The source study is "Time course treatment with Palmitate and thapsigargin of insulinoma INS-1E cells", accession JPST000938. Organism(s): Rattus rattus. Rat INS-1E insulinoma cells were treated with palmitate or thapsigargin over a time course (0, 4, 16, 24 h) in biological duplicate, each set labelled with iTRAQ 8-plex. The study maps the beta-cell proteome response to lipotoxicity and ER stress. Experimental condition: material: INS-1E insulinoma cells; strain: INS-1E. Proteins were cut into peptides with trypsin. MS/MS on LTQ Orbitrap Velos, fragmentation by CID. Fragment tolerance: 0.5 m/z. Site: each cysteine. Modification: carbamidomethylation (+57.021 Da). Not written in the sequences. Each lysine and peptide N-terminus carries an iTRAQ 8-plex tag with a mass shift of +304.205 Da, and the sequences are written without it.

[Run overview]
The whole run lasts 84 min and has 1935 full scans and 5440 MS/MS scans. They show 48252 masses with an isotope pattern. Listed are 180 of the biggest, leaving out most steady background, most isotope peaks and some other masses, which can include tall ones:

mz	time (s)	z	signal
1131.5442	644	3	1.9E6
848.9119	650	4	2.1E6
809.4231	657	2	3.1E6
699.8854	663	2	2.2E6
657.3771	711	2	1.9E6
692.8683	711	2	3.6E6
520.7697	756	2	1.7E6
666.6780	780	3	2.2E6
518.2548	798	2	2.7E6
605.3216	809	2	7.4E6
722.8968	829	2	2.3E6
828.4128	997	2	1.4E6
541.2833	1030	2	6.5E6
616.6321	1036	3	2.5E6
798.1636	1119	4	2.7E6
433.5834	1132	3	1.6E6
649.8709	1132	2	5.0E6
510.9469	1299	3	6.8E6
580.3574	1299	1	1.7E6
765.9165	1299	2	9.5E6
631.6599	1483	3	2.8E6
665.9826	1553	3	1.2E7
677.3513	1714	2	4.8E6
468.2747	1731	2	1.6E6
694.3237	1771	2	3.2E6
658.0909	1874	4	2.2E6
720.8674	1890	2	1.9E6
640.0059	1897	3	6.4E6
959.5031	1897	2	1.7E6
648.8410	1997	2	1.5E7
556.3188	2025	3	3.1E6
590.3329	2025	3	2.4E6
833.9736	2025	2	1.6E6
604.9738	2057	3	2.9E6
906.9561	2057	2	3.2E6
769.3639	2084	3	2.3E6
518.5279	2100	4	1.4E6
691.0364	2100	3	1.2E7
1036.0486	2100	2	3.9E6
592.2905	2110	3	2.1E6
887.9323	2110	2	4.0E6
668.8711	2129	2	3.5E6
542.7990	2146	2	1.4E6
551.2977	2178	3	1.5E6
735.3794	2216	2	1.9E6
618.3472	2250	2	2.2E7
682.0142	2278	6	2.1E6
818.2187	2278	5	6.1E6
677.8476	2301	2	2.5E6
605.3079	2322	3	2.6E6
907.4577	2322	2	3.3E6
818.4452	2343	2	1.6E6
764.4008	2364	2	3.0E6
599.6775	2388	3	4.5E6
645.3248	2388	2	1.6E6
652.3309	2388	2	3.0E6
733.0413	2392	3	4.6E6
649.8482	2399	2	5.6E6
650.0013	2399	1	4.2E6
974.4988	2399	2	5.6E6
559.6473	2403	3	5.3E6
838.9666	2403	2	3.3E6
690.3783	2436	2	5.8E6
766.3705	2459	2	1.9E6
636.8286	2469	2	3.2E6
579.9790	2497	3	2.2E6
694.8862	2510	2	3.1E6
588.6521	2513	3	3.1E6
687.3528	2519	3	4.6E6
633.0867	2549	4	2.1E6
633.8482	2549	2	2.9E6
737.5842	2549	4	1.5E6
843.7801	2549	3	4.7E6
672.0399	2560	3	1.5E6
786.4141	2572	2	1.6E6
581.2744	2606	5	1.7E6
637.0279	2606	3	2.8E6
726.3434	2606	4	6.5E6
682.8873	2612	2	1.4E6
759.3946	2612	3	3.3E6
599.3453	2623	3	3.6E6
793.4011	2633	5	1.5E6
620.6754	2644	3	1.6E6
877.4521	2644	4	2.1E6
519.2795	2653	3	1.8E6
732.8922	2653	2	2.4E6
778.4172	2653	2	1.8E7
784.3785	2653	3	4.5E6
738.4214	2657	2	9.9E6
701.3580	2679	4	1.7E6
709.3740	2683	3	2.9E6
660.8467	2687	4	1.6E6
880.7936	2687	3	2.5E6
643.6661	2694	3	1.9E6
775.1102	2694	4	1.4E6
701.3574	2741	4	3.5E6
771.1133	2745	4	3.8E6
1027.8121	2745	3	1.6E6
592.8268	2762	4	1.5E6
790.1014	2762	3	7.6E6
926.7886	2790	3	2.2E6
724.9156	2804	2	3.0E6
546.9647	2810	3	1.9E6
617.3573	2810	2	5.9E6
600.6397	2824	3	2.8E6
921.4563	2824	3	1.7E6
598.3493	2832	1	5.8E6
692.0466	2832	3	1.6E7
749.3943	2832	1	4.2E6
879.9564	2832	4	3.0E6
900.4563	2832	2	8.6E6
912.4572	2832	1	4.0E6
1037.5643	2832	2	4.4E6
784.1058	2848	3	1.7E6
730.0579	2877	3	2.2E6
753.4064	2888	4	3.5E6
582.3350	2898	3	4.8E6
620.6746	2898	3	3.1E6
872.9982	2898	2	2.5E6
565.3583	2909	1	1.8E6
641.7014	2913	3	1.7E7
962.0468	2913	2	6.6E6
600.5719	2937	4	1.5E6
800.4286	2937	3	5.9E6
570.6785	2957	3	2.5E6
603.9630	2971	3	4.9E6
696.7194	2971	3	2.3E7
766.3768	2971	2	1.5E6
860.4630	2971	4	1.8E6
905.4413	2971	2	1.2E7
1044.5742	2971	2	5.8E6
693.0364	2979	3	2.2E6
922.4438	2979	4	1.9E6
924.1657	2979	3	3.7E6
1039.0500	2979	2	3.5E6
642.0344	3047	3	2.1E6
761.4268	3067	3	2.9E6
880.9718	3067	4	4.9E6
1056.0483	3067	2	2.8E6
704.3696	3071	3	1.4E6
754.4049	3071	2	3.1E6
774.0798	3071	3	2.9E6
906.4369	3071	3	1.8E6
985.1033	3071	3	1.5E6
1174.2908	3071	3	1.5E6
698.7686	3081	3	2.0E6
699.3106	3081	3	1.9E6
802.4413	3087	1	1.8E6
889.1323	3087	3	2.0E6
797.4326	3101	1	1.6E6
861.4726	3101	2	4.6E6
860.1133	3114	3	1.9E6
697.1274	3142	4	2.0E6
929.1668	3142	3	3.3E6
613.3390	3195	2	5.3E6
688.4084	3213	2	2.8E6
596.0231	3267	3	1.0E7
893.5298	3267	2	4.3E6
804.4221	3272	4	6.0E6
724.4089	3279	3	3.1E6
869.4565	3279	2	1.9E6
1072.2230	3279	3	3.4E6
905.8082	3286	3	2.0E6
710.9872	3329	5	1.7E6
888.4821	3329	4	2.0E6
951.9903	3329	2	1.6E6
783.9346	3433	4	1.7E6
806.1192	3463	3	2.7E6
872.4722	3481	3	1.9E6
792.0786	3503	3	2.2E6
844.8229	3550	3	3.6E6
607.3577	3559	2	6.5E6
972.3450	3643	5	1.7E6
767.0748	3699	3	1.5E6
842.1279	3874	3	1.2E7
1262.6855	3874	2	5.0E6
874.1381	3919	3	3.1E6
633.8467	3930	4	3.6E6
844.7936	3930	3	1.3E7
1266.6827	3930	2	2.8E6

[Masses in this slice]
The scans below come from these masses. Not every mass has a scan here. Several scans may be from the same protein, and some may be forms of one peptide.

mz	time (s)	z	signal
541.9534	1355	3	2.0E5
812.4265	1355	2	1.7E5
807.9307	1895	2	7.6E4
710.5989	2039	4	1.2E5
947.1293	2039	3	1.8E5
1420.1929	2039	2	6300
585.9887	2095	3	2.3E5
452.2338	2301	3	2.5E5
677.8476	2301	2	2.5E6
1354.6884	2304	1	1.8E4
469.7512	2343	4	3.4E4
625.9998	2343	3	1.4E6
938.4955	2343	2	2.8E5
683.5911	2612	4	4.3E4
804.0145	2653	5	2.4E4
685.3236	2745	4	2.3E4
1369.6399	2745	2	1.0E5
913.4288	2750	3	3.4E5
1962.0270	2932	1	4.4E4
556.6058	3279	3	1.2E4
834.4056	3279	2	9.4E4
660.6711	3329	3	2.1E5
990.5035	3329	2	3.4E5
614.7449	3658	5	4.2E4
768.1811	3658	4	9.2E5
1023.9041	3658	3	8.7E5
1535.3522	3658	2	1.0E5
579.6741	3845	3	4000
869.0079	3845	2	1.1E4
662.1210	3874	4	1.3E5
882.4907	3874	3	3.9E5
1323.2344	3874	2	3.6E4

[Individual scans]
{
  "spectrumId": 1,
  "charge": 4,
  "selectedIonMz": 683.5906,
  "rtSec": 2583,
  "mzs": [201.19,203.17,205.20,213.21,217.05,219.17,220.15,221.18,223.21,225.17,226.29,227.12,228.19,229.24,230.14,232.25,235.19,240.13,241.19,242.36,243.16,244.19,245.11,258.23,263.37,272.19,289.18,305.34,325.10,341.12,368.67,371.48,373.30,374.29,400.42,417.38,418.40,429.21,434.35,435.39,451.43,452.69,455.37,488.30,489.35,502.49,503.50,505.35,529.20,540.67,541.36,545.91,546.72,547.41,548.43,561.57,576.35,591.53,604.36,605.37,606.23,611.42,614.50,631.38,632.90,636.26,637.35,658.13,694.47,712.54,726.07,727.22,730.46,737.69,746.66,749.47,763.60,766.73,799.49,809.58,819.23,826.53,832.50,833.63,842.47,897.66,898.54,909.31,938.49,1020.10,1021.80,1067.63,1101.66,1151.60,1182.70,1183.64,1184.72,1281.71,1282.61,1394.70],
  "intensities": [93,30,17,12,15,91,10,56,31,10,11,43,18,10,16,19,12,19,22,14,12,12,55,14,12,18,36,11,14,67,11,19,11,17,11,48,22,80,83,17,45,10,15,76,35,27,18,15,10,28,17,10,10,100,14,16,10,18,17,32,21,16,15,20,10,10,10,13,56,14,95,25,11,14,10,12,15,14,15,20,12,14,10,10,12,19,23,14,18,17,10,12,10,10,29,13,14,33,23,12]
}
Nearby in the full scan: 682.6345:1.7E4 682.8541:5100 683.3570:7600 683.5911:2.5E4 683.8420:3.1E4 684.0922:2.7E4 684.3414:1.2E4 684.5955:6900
Top hit: ELM[+15.9949]DEEDVLQECKAQNR, confident
Source protein: Protein phosphatase 6, regulatory subunit 3 (Ppp6r3, A0ABK0LZ23, Rattus norvegicus)
Marked peaks: {"y2": 289.18, "y3": 417.38, "y4": 488.30, "y7^2": 605.37, "y9^2": 726.07, "b1": 434.35, "b2": 547.41, "b3": 694.47, "b4": 809.58, "b5": 938.49, "b6": 1067.63, "b7": 1182.70, "b8": 1281.71, "b9": 1394.70, "b11^2": 826.53, "y2-NH3": 272.19, "y12^2 or b12-H2O^2": 897.66, "b1 13C": 435.39, "b2 13C": 548.43, "b7 13C": 1183.64, "b8 13C": 1282.61}

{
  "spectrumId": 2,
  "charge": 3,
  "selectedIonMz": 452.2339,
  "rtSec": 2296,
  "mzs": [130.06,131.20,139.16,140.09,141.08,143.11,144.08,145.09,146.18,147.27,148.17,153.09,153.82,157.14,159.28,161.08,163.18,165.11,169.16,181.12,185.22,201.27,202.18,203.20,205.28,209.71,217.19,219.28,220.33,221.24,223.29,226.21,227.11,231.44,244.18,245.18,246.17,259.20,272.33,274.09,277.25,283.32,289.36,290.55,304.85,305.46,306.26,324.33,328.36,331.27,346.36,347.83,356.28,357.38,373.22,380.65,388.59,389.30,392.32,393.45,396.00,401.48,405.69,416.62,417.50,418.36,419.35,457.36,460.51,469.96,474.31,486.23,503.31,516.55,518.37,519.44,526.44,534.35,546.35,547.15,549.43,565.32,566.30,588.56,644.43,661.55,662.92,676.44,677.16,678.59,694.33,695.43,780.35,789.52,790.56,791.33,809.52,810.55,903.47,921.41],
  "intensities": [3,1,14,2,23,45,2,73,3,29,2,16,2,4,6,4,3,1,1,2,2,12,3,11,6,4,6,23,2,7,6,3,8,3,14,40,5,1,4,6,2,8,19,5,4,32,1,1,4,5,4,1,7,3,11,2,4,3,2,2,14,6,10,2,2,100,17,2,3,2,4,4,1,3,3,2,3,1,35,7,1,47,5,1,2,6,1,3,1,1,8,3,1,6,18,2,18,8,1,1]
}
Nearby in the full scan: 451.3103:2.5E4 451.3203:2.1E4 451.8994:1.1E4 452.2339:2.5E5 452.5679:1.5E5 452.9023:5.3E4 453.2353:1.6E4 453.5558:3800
Top hit: LQDEFENR, confident
Source protein: Eukaryotic translation initiation factor 4 gamma 2 (Eif4g2, A0ABZ3NNC4, Rattus norvegicus)
Marked peaks: {"y2": 289.36, "y2^2": 145.09, "y3": 418.36, "y4": 565.32, "y4^2": 283.32, "y5": 694.33, "y6": 809.52, "b2": 546.35, "b3": 661.55, "b4": 790.56, "b4^2": 396.00, "y3 13C": 419.35, "b2 13C": 547.15, "y4 13C": 566.30, "y5 13C": 695.43, "y6 13C": 810.55}

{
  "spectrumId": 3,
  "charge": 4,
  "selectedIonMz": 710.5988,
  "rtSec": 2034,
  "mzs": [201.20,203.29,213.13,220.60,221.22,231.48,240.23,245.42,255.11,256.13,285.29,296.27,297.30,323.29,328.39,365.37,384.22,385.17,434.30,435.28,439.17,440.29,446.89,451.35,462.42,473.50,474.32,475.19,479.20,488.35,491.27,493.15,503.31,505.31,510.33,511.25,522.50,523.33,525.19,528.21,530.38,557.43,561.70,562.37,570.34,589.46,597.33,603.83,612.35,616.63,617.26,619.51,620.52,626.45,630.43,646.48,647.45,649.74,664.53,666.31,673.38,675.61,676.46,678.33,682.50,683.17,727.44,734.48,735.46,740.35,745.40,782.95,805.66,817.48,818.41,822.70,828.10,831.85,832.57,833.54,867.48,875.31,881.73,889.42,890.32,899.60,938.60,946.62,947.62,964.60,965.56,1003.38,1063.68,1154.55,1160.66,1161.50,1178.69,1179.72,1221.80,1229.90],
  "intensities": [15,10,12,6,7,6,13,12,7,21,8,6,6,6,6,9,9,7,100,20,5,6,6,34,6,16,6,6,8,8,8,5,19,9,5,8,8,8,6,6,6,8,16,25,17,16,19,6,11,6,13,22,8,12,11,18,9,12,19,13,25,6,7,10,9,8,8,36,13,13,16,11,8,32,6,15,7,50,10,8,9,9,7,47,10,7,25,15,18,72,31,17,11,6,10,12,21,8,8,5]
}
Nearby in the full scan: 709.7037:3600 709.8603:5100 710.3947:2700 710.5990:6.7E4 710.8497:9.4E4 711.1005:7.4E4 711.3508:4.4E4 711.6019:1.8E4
Top hit: EGAGDTEVDPSEQQPQQHNLSLR, confident
Source protein: Death-inducer obliterator 1 (Dido1, A0A8I5ZXE0, Rattus norvegicus)
Marked peaks: {"y4": 488.35, "y7": 867.48, "y13^2": 782.95, "y14^2": 831.85, "y15^2": 889.42, "y16^2": 938.60, "y17^2": 1003.38, "b1": 434.30, "b2": 491.27, "b3": 562.37, "b4": 619.51, "b5": 734.48, "b7": 964.60, "b8": 1063.68, "b9": 1178.69, "b6-H2O": 817.48, "b9-H2O": 1160.66, "b1 13C": 435.28, "b4 13C": 620.52, "b5 13C": 735.46, "b6-H2O 13C": 818.41, "b7 13C": 965.56, "b9 13C": 1179.72}

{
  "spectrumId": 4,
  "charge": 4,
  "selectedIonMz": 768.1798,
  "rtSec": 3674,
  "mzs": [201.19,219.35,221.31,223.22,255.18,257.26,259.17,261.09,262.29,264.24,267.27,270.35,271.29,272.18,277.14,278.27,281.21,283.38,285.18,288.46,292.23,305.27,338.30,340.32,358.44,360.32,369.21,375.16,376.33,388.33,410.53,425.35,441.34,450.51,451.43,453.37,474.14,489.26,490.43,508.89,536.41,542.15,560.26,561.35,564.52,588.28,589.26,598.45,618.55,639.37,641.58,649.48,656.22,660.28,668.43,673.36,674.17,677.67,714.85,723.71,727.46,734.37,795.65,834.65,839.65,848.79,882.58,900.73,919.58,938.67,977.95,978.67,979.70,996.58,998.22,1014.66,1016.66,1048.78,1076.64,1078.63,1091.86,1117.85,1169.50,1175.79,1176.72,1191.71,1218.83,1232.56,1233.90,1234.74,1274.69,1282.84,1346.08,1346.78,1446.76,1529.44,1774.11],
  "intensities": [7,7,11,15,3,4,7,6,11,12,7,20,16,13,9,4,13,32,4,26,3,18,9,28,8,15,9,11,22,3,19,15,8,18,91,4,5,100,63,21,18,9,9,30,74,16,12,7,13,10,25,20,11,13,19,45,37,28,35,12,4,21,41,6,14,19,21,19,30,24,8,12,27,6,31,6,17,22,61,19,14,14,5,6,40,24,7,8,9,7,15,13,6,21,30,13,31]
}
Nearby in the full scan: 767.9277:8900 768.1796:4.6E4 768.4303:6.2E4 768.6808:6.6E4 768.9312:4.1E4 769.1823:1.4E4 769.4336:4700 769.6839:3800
Top hit: ALPDM[+15.9949]EVVGLNFSSATTPELLLK, confident
Source protein: Cytoplasmic dynein 1 heavy chain 1 (Dync1h1, P38650, Rattus norvegicus)
Marked peaks: {"y1": 451.43, "y2": 564.52, "y3": 677.67, "y6": 1016.66, "y6^2": 508.89, "y7": 1117.85, "y8": 1218.83, "b1": 376.33, "b2": 489.26, "b7": 1076.64, "b8": 1175.79, "b9": 1232.56, "y11-H2O^2": 723.71, "y20-H2O^2": 1233.90, "y5 or y14^2": 919.58}

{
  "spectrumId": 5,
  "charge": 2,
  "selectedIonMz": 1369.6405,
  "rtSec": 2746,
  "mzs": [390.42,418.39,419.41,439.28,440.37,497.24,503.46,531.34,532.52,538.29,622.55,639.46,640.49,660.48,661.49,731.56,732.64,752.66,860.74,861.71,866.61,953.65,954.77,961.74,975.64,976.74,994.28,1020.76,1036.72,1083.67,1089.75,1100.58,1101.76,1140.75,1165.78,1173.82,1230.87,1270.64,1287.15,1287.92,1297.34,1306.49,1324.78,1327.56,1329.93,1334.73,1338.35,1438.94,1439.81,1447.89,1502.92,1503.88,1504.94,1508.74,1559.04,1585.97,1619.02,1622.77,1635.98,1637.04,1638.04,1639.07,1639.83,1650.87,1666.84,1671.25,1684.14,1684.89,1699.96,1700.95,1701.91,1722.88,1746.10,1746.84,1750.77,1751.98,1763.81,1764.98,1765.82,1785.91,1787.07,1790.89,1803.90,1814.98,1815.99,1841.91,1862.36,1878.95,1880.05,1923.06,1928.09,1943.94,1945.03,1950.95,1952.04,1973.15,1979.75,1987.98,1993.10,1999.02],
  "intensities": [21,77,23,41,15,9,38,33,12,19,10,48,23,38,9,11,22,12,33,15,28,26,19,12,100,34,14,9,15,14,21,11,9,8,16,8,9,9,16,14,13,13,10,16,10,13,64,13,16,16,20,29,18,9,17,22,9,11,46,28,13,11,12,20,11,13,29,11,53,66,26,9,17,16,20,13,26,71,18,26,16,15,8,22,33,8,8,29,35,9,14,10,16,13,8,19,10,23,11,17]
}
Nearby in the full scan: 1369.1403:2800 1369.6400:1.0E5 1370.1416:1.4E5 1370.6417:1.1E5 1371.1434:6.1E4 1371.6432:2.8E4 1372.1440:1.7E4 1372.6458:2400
Top hit: LIEAEDNM[+15.9949]NCQM[+15.9949]SNITVTYR, confident
Source protein: Small nuclear ribonucleoprotein Sm D3 (Snrpd3, A0ABK0L1P4, Rattus norvegicus)
Marked peaks: {"y3": 439.28, "y4": 538.29, "y5": 639.46, "y6": 752.66, "y7": 866.61, "y8": 953.65, "y9": 1100.58, "y12": 1502.92, "y14": 1763.81, "y15": 1878.95, "b1": 418.39, "b2": 531.34, "b3": 660.48, "b4": 731.56, "b5": 860.74, "b6": 975.64, "b7": 1089.75, "b12": 1785.91, "y14-NH3": 1746.84, "a1": 390.42, "a2": 503.46, "b1 13C": 419.41, "y3 13C": 440.37, "b2 13C": 532.52, "y5 13C": 640.49, "b3 13C": 661.49, "b5 13C": 861.71, "y8 13C": 954.77, "b6 13C": 976.74, "y9 13C": 1101.76, "b12 13C": 1787.07, "y15 13C": 1880.05}

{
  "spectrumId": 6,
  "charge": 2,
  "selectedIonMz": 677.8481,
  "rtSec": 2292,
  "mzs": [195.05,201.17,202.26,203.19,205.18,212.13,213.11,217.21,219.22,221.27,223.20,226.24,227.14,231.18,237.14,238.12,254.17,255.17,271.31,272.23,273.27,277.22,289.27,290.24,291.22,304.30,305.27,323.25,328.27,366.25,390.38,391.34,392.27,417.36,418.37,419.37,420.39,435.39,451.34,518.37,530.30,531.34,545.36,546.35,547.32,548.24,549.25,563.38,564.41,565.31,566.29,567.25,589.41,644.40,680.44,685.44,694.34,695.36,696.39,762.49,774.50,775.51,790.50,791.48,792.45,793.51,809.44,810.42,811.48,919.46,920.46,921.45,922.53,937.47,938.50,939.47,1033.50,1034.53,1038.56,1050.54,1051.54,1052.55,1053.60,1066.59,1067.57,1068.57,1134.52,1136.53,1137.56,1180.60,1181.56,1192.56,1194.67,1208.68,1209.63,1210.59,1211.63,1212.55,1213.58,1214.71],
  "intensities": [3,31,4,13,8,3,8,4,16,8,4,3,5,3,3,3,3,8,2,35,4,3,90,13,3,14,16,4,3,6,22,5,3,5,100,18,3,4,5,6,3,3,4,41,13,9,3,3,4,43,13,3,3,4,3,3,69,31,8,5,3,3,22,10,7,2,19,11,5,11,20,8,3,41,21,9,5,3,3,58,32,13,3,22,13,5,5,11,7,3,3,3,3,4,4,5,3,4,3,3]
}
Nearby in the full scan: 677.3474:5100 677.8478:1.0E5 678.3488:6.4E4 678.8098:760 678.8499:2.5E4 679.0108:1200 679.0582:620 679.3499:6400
Same neutral mass as scan 2, in a different charge state and at about the same time. Recurring here: scan 2's b2, b4, y2, y4, y5 and y6.
Top hit: LQDEFENR, confident
Source protein: Eukaryotic translation initiation factor 4 gamma 2 (Eif4g2, A0ABZ3NNC4, Rattus norvegicus)
Marked peaks: {"y2": 289.27, "y4": 565.31, "y5": 694.34, "y6": 809.44, "y7": 937.47, "b1": 418.37, "b2": 546.35, "b4": 790.50, "b6": 1066.59, "b7": 1180.60, "y2-H2O": 271.31, "y2-NH3": 272.23, "b3-NH3": 644.40, "a1": 390.38, "a2": 518.37, "a4": 762.49, "a6": 1038.56, "y7-H2O or b5-H2O": 919.46, "y7-NH3 or b5-NH3": 920.46, "b1 13C": 419.37, "y4 13C": 566.29, "y5 13C": 695.36, "b4 13C": 791.48, "y6 13C": 810.42, "y7 13C": 938.50, "b6 13C": 1067.57}

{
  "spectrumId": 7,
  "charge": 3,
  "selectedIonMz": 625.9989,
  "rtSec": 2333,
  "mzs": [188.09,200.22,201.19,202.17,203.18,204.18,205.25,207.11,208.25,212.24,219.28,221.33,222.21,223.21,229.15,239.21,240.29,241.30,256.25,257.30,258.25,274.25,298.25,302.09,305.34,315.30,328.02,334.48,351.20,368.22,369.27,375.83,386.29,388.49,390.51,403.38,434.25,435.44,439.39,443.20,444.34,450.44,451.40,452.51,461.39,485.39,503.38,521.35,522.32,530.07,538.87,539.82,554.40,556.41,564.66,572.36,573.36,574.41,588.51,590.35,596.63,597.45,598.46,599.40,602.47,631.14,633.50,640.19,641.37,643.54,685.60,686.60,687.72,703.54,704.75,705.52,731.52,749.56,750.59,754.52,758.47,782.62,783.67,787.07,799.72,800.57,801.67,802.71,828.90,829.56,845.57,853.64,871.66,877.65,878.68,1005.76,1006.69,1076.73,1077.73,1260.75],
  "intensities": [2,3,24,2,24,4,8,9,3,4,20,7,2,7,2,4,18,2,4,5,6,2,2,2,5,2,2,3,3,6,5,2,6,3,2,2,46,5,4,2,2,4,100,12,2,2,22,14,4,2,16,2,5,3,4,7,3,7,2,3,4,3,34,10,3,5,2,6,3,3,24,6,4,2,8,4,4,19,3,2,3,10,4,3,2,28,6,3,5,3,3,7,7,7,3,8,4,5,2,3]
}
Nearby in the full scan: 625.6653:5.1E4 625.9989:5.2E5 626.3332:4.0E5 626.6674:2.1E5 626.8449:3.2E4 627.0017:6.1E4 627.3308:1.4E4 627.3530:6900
Top hit: ESVEQQADSFK, confident
Source protein: Dynamin-like GTPase OPA1, mitochondrial (Opa1, Q2TA68, Rattus norvegicus)
Marked peaks: {"y1": 451.40, "y2": 598.46, "y3": 685.60, "y4": 800.57, "y5": 871.66, "b1": 434.25, "b2": 521.35, "b4": 749.56, "b5": 877.65, "b5^2": 439.39, "b6": 1005.76, "b7": 1076.73, "b7^2": 538.87, "y4-H2O": 782.62, "b3-H2O": 602.47, "b4-H2O": 731.52, "b9-H2O": 1260.75, "b6^2 or b2-H2O": 503.38, "b1 13C": 435.44, "y1 13C": 452.51, "b2 13C": 522.32, "y2 13C": 599.40, "y3 13C": 686.60, "b4 13C": 750.59, "y4-H2O 13C": 783.67, "y4 13C": 801.67, "b5 13C": 878.68, "b6 13C": 1006.69, "b7 13C": 1077.73}

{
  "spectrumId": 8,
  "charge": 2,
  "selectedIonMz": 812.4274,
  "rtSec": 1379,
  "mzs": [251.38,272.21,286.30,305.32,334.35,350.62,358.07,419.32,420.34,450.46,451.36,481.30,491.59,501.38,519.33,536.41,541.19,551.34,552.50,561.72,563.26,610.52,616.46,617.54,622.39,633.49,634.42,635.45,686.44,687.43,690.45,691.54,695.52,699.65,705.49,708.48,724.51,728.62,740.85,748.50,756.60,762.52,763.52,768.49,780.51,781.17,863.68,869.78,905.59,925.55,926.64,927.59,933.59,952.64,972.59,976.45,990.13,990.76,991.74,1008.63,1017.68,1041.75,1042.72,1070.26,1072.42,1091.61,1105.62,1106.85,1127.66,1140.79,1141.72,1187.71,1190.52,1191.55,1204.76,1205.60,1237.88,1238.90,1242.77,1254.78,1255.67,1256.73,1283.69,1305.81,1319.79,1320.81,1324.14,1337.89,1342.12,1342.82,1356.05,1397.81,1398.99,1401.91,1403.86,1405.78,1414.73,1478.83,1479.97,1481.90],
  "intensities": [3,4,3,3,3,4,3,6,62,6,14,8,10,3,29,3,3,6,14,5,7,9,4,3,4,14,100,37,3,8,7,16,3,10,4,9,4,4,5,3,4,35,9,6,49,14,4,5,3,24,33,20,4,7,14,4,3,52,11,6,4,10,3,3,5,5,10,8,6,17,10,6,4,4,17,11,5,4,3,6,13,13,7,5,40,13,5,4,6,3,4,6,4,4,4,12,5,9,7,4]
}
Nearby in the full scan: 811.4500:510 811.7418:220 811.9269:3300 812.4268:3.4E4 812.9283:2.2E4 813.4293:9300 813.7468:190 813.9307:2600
Top hit: DVDGAYM[+15.9949]TK, confident
Source protein: Keratin, type II cytoskeletal 1 (KRT1, P04264, Homo sapiens) (or a close relative), a common contaminant
Marked peaks: {"y1": 451.36, "y2": 552.50, "y3": 699.65, "y5": 933.59, "y6": 990.76, "y7": 1105.62, "y8": 1204.76, "b1": 420.34, "b2": 519.33, "b3": 634.42, "b4": 691.54, "b5": 762.52, "b6": 925.55, "y6-H2O": 972.59, "y8-NH3": 1187.71, "b2-H2O": 501.38, "b3-H2O": 616.46, "b3 13C": 635.45, "b5 13C": 763.52, "y6 13C": 991.74, "y8 13C": 1205.60}

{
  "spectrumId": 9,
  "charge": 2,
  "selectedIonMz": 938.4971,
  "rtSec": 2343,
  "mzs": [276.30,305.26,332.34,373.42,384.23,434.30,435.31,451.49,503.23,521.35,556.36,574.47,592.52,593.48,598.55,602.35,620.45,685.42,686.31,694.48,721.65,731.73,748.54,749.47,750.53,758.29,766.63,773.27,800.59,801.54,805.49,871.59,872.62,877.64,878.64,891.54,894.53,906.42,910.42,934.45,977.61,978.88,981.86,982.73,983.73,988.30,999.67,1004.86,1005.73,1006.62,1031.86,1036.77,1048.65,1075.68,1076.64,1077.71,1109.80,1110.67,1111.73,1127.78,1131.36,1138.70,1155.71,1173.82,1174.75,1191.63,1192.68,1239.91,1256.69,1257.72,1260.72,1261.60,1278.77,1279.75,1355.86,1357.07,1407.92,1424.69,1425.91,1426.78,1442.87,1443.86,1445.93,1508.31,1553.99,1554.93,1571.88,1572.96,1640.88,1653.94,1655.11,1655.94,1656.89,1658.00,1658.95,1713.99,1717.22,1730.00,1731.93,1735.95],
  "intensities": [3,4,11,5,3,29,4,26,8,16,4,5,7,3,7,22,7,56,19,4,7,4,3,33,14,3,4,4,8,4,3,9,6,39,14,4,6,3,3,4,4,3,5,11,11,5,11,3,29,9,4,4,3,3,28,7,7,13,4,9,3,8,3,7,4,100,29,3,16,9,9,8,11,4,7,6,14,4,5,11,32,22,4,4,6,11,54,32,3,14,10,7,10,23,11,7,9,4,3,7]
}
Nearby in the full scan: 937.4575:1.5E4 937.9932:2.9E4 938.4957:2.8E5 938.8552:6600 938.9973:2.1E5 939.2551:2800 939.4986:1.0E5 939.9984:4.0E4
Same neutral mass as scan 7, in a different charge state and at about the same time. Shared peaks include scan 7's b4, b5, b7, y1, y2, y3, y4 and y5.
Top hit: ESVEQQADSFK, confident
Source protein: Dynamin-like GTPase OPA1, mitochondrial (Opa1, Q2TA68, Rattus norvegicus)
Marked peaks: {"y1": 451.49, "y2": 598.55, "y3": 685.42, "y4": 800.59, "y5": 871.59, "y6": 999.67, "y7": 1127.78, "y8": 1256.69, "y9": 1355.86, "y10": 1442.87, "b1": 434.30, "b2": 521.35, "b3": 620.45, "b4": 749.47, "b5": 877.64, "b7": 1076.64, "b8": 1191.63, "b9": 1278.77, "y7-NH3": 1110.67, "b3-H2O": 602.35, "b9-H2O": 1260.72, "a3": 592.52, "a6": 977.61, "a7": 1048.65, "b1 13C": 435.31, "y3 13C": 686.31, "b4 13C": 750.53, "y4 13C": 801.54, "y5 13C": 872.62, "b5 13C": 878.64, "b7 13C": 1077.71, "y7-NH3 13C": 1111.73, "b8 13C": 1192.68, "y8 13C": 1257.72, "b9 13C": 1279.75, "y10 13C": 1443.86}

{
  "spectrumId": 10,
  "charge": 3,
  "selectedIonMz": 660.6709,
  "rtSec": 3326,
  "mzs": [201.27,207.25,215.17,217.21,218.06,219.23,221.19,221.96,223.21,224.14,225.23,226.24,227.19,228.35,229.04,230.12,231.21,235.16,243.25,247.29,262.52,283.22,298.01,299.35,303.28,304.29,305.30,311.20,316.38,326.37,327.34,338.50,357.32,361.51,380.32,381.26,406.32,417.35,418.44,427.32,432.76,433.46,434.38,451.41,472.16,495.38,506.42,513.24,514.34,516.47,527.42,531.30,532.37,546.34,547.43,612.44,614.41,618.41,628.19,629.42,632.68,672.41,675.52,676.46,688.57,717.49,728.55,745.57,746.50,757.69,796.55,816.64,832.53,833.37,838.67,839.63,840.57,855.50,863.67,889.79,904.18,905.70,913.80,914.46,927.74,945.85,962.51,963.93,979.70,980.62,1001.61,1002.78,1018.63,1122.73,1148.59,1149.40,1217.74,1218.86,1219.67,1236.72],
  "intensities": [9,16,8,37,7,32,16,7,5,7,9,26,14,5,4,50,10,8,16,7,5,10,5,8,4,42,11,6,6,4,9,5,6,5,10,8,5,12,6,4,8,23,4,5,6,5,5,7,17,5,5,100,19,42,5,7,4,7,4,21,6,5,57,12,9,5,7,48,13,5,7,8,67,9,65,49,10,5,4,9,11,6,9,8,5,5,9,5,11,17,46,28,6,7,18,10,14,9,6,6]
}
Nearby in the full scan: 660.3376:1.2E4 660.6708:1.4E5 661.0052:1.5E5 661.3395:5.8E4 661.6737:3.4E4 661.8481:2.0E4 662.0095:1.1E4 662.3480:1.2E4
Top hit: QIEYYFSVDNLER, confident
Source protein: La ribonucleoprotein 1, translational regulator (Larp1, A0A8I6GJC3, Rattus norvegicus)
Marked peaks: {"y2": 304.29, "y3": 417.35, "y4": 531.30, "y6": 745.57, "y7": 832.53, "y8": 979.70, "b1": 433.46, "b1^2": 217.21, "b2": 546.34, "b3": 675.52, "b4": 838.67, "b5": 1001.61, "b6": 1148.59, "b7^2": 618.41, "y4-NH3": 514.34, "y5-NH3": 629.42, "b7-H2O": 1217.74, "b1 13C": 434.38, "y4 13C": 532.37, "b2 13C": 547.43, "b3 13C": 676.46, "y6 13C": 746.50, "y7 13C": 833.37, "b5 13C": 1002.78, "b6 13C": 1149.40, "b7-H2O 13C": 1218.86}

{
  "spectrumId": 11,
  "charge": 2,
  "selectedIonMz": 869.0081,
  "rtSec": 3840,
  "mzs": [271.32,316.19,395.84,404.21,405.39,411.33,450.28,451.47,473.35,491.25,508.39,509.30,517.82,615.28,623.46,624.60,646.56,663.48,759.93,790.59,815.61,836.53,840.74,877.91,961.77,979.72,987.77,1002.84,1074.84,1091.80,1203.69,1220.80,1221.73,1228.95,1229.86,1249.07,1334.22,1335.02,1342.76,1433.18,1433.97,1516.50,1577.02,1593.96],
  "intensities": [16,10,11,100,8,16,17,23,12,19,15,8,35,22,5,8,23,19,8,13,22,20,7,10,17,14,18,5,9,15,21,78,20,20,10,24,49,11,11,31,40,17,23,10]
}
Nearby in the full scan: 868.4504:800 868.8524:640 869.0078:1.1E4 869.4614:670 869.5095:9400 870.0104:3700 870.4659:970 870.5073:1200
Top hit: VLELEILDLYGR, confident
Source protein: Hamartin (Tsc1, Q9Z136, Rattus norvegicus)
Marked peaks: {"y4": 508.39, "y5": 623.46, "y9": 1091.80, "y10": 1220.80, "y11": 1334.22, "b1": 404.21, "b2": 517.82, "b3": 646.56, "b4": 759.93, "b9": 1342.76, "y8-NH3": 961.77, "y9-NH3": 1074.84, "y10-NH3": 1203.69, "b1 13C": 405.39, "y10 13C": 1221.73, "y11 13C": 1335.02}

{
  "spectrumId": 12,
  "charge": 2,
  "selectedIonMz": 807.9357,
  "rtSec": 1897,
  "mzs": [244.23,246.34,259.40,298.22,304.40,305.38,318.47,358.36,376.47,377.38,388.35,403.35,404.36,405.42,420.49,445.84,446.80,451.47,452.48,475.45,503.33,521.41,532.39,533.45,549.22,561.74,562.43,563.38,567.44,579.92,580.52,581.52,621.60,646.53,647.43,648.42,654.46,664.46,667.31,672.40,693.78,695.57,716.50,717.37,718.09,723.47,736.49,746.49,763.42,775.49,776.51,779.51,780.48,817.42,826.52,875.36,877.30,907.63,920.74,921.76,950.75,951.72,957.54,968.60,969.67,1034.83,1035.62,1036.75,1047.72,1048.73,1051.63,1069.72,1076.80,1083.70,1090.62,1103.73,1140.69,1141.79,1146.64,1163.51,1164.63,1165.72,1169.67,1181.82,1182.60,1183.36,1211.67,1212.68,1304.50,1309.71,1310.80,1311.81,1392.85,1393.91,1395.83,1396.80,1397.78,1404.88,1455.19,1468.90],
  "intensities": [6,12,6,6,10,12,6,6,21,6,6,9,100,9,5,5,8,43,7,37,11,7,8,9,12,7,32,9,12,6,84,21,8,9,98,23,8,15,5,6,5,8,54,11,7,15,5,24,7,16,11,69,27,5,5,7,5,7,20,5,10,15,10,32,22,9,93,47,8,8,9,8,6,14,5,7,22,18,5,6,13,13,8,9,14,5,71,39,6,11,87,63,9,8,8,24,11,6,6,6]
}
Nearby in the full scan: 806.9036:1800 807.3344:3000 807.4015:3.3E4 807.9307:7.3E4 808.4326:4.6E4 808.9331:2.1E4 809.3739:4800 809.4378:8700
Top hit: VAGDCLDEK, confident
Source protein: Leucine-rich repeat-containing protein 59 (Lrrc59, Q5RJR8, Rattus norvegicus)
Marked peaks: {"y1": 451.47, "y2": 580.52, "y3": 695.57, "y5": 968.60, "y6": 1083.70, "y7": 1140.69, "y8": 1211.67, "b1": 404.36, "b2": 475.45, "b3": 532.39, "b4": 647.43, "b6": 920.74, "b7": 1035.62, "b8": 1164.63, "b8-H2O": 1146.64, "a1": 376.47, "b1 13C": 405.42, "y1 13C": 452.48, "y2 13C": 581.52, "b4 13C": 648.42, "b6 13C": 921.76, "y5 13C": 969.67, "b7 13C": 1036.75, "y7 13C": 1141.79, "y8 13C": 1212.68}

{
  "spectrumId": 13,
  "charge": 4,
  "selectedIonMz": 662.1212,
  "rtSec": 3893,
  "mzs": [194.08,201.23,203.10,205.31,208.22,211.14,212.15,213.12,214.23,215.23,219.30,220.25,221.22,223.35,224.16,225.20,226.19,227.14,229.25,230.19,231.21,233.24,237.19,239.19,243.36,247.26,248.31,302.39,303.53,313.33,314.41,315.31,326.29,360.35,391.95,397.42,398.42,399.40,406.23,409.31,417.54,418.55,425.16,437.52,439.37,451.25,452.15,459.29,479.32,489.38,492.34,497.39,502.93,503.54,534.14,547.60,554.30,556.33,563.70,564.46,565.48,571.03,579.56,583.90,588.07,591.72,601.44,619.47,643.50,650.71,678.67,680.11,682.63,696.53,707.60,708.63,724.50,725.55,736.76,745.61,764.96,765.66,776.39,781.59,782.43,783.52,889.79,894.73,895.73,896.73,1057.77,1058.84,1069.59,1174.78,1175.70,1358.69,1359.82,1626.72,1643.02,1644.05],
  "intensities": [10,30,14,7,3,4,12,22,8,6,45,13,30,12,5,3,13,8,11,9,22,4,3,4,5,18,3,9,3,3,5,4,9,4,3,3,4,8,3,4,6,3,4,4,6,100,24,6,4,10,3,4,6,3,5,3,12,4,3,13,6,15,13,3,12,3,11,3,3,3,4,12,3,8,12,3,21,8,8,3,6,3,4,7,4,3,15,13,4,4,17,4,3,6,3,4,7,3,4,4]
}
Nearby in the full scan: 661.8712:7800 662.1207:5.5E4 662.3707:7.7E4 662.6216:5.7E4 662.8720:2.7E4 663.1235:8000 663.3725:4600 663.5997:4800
Top hit: LAYELYTEALGIDPNNIK, confident
Source protein: DnaJ homolog subfamily C member 7 (Dnajc7, A0A0G2K435, Rattus norvegicus)
Marked peaks: {"y1": 451.25, "y1^2": 226.19, "y2": 564.46, "y3": 678.67, "y5": 889.79, "y8": 1174.78, "y8^2": 588.07, "b2": 489.38, "b4": 781.59, "b5": 894.73, "b6": 1057.77, "y10^2 or b9^2": 680.11, "y1 13C": 452.15, "y2 13C": 565.48, "b4 13C": 782.43, "b5 13C": 895.73, "b6 13C": 1058.84, "y8 13C": 1175.70}

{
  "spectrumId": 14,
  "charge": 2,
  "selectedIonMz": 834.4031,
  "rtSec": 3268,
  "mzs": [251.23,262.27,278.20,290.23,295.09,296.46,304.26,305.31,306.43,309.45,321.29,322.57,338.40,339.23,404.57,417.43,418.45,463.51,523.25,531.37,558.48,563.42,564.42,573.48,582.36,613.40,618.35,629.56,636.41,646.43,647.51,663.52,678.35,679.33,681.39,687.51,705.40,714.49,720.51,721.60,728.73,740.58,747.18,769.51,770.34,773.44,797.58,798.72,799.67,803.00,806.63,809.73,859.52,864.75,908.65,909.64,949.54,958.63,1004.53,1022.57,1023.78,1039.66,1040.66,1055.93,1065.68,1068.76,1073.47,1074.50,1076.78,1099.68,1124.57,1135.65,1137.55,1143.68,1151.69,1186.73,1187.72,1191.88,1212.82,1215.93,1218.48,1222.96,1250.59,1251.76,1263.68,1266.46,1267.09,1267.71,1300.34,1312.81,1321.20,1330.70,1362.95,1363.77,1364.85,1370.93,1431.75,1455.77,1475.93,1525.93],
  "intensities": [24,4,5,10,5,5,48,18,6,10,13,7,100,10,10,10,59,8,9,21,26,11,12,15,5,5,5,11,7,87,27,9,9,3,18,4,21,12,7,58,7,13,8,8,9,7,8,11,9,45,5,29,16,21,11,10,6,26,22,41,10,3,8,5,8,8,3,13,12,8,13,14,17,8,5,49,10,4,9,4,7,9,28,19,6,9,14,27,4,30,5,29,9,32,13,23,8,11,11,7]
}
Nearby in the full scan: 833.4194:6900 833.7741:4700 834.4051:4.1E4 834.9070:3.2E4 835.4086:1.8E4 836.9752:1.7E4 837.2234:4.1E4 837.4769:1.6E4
Top hit: LLDYVM[+15.9949]CDYR, confident
Source protein: Trafficking protein particle complex subunit 11 (Trappc11, D3ZHI8, Rattus norvegicus)
Marked peaks: {"y2": 338.40, "y4": 613.40, "y6": 859.52, "y7": 1022.57, "y8": 1137.55, "y9": 1250.59, "b1": 418.45, "b2": 531.37, "b3": 646.43, "b4": 809.73, "b5": 908.65, "b7": 1215.93, "b8": 1330.70, "y2-NH3": 321.29, "y7-H2O": 1004.53, "b8-H2O": 1312.81, "b9-H2O": 1475.93, "b3 13C": 647.51, "y9 13C": 1251.76}

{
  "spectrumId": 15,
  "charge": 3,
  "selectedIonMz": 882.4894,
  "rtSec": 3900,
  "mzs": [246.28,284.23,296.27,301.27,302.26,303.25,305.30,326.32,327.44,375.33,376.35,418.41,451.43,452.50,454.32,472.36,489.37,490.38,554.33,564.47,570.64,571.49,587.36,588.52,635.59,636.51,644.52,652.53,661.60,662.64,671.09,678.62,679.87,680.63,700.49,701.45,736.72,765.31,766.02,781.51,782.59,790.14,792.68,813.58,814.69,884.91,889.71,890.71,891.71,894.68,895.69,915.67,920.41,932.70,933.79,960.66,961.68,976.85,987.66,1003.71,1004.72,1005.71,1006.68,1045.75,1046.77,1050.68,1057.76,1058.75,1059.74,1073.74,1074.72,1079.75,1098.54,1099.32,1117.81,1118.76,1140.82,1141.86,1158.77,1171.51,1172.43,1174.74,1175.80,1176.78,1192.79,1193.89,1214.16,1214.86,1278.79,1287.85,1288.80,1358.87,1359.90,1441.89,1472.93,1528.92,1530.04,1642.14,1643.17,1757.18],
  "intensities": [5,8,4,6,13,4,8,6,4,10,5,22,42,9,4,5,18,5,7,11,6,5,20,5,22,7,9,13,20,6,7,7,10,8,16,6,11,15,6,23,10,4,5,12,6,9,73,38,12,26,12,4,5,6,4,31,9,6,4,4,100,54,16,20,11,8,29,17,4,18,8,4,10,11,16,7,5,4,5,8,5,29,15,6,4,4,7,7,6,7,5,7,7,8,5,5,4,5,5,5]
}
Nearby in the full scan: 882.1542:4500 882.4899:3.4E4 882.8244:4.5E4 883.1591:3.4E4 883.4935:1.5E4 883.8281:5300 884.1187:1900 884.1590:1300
Same neutral mass as scan 13, at another charge and at about the same time. Shared peaks include that scan's b4, b5, b6, y1, y2, y3, y5 and y8.
Top hit: LAYELYTEALGIDPNNIK, confident
Source protein: DnaJ homolog subfamily C member 7 (Dnajc7, A0A0G2K435, Rattus norvegicus)
Marked peaks: {"y1": 451.43, "y2": 564.47, "y3": 678.62, "y4": 792.68, "y5": 889.71, "y6": 1004.72, "y7": 1117.81, "y8": 1174.74, "y9^2": 644.52, "b1": 418.41, "b2": 489.37, "b3": 652.53, "b4": 781.51, "b5": 894.68, "b6": 1057.76, "b7": 1158.77, "b10^2": 736.72, "b11": 1528.92, "b11^2": 765.31, "b12": 1642.14, "b13": 1757.18, "b17^2": 1098.54, "y3-NH3": 661.60, "y6-NH3": 987.66, "b7-H2O": 1140.82, "y10^2 or b9^2": 679.87, "y1 13C": 452.50, "b2 13C": 490.38, "y3-NH3 13C": 662.64, "b4 13C": 782.59, "y5 13C": 890.71, "b5 13C": 895.69, "y6 13C": 1005.71, "b6 13C": 1058.75, "y7 13C": 1118.76, "b7-H2O 13C": 1141.86, "y8 13C": 1175.80, "b11 13C": 1530.04, "b12 13C": 1643.17}

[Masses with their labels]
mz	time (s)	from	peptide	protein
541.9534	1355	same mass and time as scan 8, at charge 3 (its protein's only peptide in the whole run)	DVDGAYM[+15.9949]TK	KRT1 of Homo sapiens (or a close relative), a contaminant (rests on one peptide)
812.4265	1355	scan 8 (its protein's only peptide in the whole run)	DVDGAYM[+15.9949]TK	KRT1 of Homo sapiens (or a close relative), a contaminant (rests on one peptide)
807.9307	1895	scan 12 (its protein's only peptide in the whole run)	VAGDCLDEK	Lrrc59 (rests on one peptide)
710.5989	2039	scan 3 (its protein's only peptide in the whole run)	EGAGDTEVDPSEQQPQQHNLSLR	Dido1 (rests on one peptide)
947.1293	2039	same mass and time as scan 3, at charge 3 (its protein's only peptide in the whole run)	EGAGDTEVDPSEQQPQQHNLSLR	Dido1 (rests on one peptide)
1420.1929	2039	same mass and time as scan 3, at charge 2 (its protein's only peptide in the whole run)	EGAGDTEVDPSEQQPQQHNLSLR	Dido1 (rests on one peptide)
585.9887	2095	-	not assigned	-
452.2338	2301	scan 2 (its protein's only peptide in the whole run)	LQDEFENR	Eif4g2 (rests on one peptide)
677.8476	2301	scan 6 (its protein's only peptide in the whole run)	LQDEFENR	Eif4g2 (rests on one peptide)
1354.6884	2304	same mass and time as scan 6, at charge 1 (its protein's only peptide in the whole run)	LQDEFENR	Eif4g2 (rests on one peptide)
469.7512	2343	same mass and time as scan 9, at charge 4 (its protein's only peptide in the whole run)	ESVEQQADSFK	Opa1 (rests on one peptide)
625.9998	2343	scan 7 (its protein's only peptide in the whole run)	ESVEQQADSFK	Opa1 (rests on one peptide)
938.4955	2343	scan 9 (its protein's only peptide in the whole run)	ESVEQQADSFK	Opa1 (rests on one peptide)
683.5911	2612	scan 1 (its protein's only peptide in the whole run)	ELM[+15.9949]DEEDVLQECKAQNR	Ppp6r3 (rests on one peptide)
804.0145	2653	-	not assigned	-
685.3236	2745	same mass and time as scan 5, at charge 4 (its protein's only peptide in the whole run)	LIEAEDNM[+15.9949]NCQM[+15.9949]SNITVTYR	Snrpd3 (rests on one peptide)
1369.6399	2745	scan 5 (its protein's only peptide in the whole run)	LIEAEDNM[+15.9949]NCQM[+15.9949]SNITVTYR	Snrpd3 (rests on one peptide)
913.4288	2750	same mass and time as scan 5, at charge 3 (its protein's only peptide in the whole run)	LIEAEDNM[+15.9949]NCQM[+15.9949]SNITVTYR	Snrpd3 (rests on one peptide)
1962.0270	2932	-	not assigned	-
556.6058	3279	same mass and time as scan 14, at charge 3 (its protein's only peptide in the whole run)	LLDYVM[+15.9949]CDYR	Trappc11 (rests on one peptide)
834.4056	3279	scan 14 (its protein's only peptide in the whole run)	LLDYVM[+15.9949]CDYR	Trappc11 (rests on one peptide)
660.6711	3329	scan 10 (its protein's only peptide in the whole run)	QIEYYFSVDNLER	Larp1 (rests on one peptide)
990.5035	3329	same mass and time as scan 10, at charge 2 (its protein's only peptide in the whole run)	QIEYYFSVDNLER	Larp1 (rests on one peptide)
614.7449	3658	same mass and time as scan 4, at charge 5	ALPDM[+15.9949]EVVGLNFSSATTPELLLK	Dync1h1
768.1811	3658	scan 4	ALPDM[+15.9949]EVVGLNFSSATTPELLLK	Dync1h1
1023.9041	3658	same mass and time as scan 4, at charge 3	ALPDM[+15.9949]EVVGLNFSSATTPELLLK	Dync1h1
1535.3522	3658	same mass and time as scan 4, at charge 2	ALPDM[+15.9949]EVVGLNFSSATTPELLLK	Dync1h1
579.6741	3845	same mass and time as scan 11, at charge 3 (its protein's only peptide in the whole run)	VLELEILDLYGR	Tsc1 (rests on one peptide)
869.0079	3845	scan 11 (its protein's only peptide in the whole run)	VLELEILDLYGR	Tsc1 (rests on one peptide)
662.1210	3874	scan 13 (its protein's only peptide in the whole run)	LAYELYTEALGIDPNNIK	Dnajc7 (rests on one peptide)
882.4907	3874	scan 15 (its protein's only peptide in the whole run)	LAYELYTEALGIDPNNIK	Dnajc7 (rests on one peptide)
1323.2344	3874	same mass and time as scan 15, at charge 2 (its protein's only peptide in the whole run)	LAYELYTEALGIDPNNIK	Dnajc7 (rests on one peptide)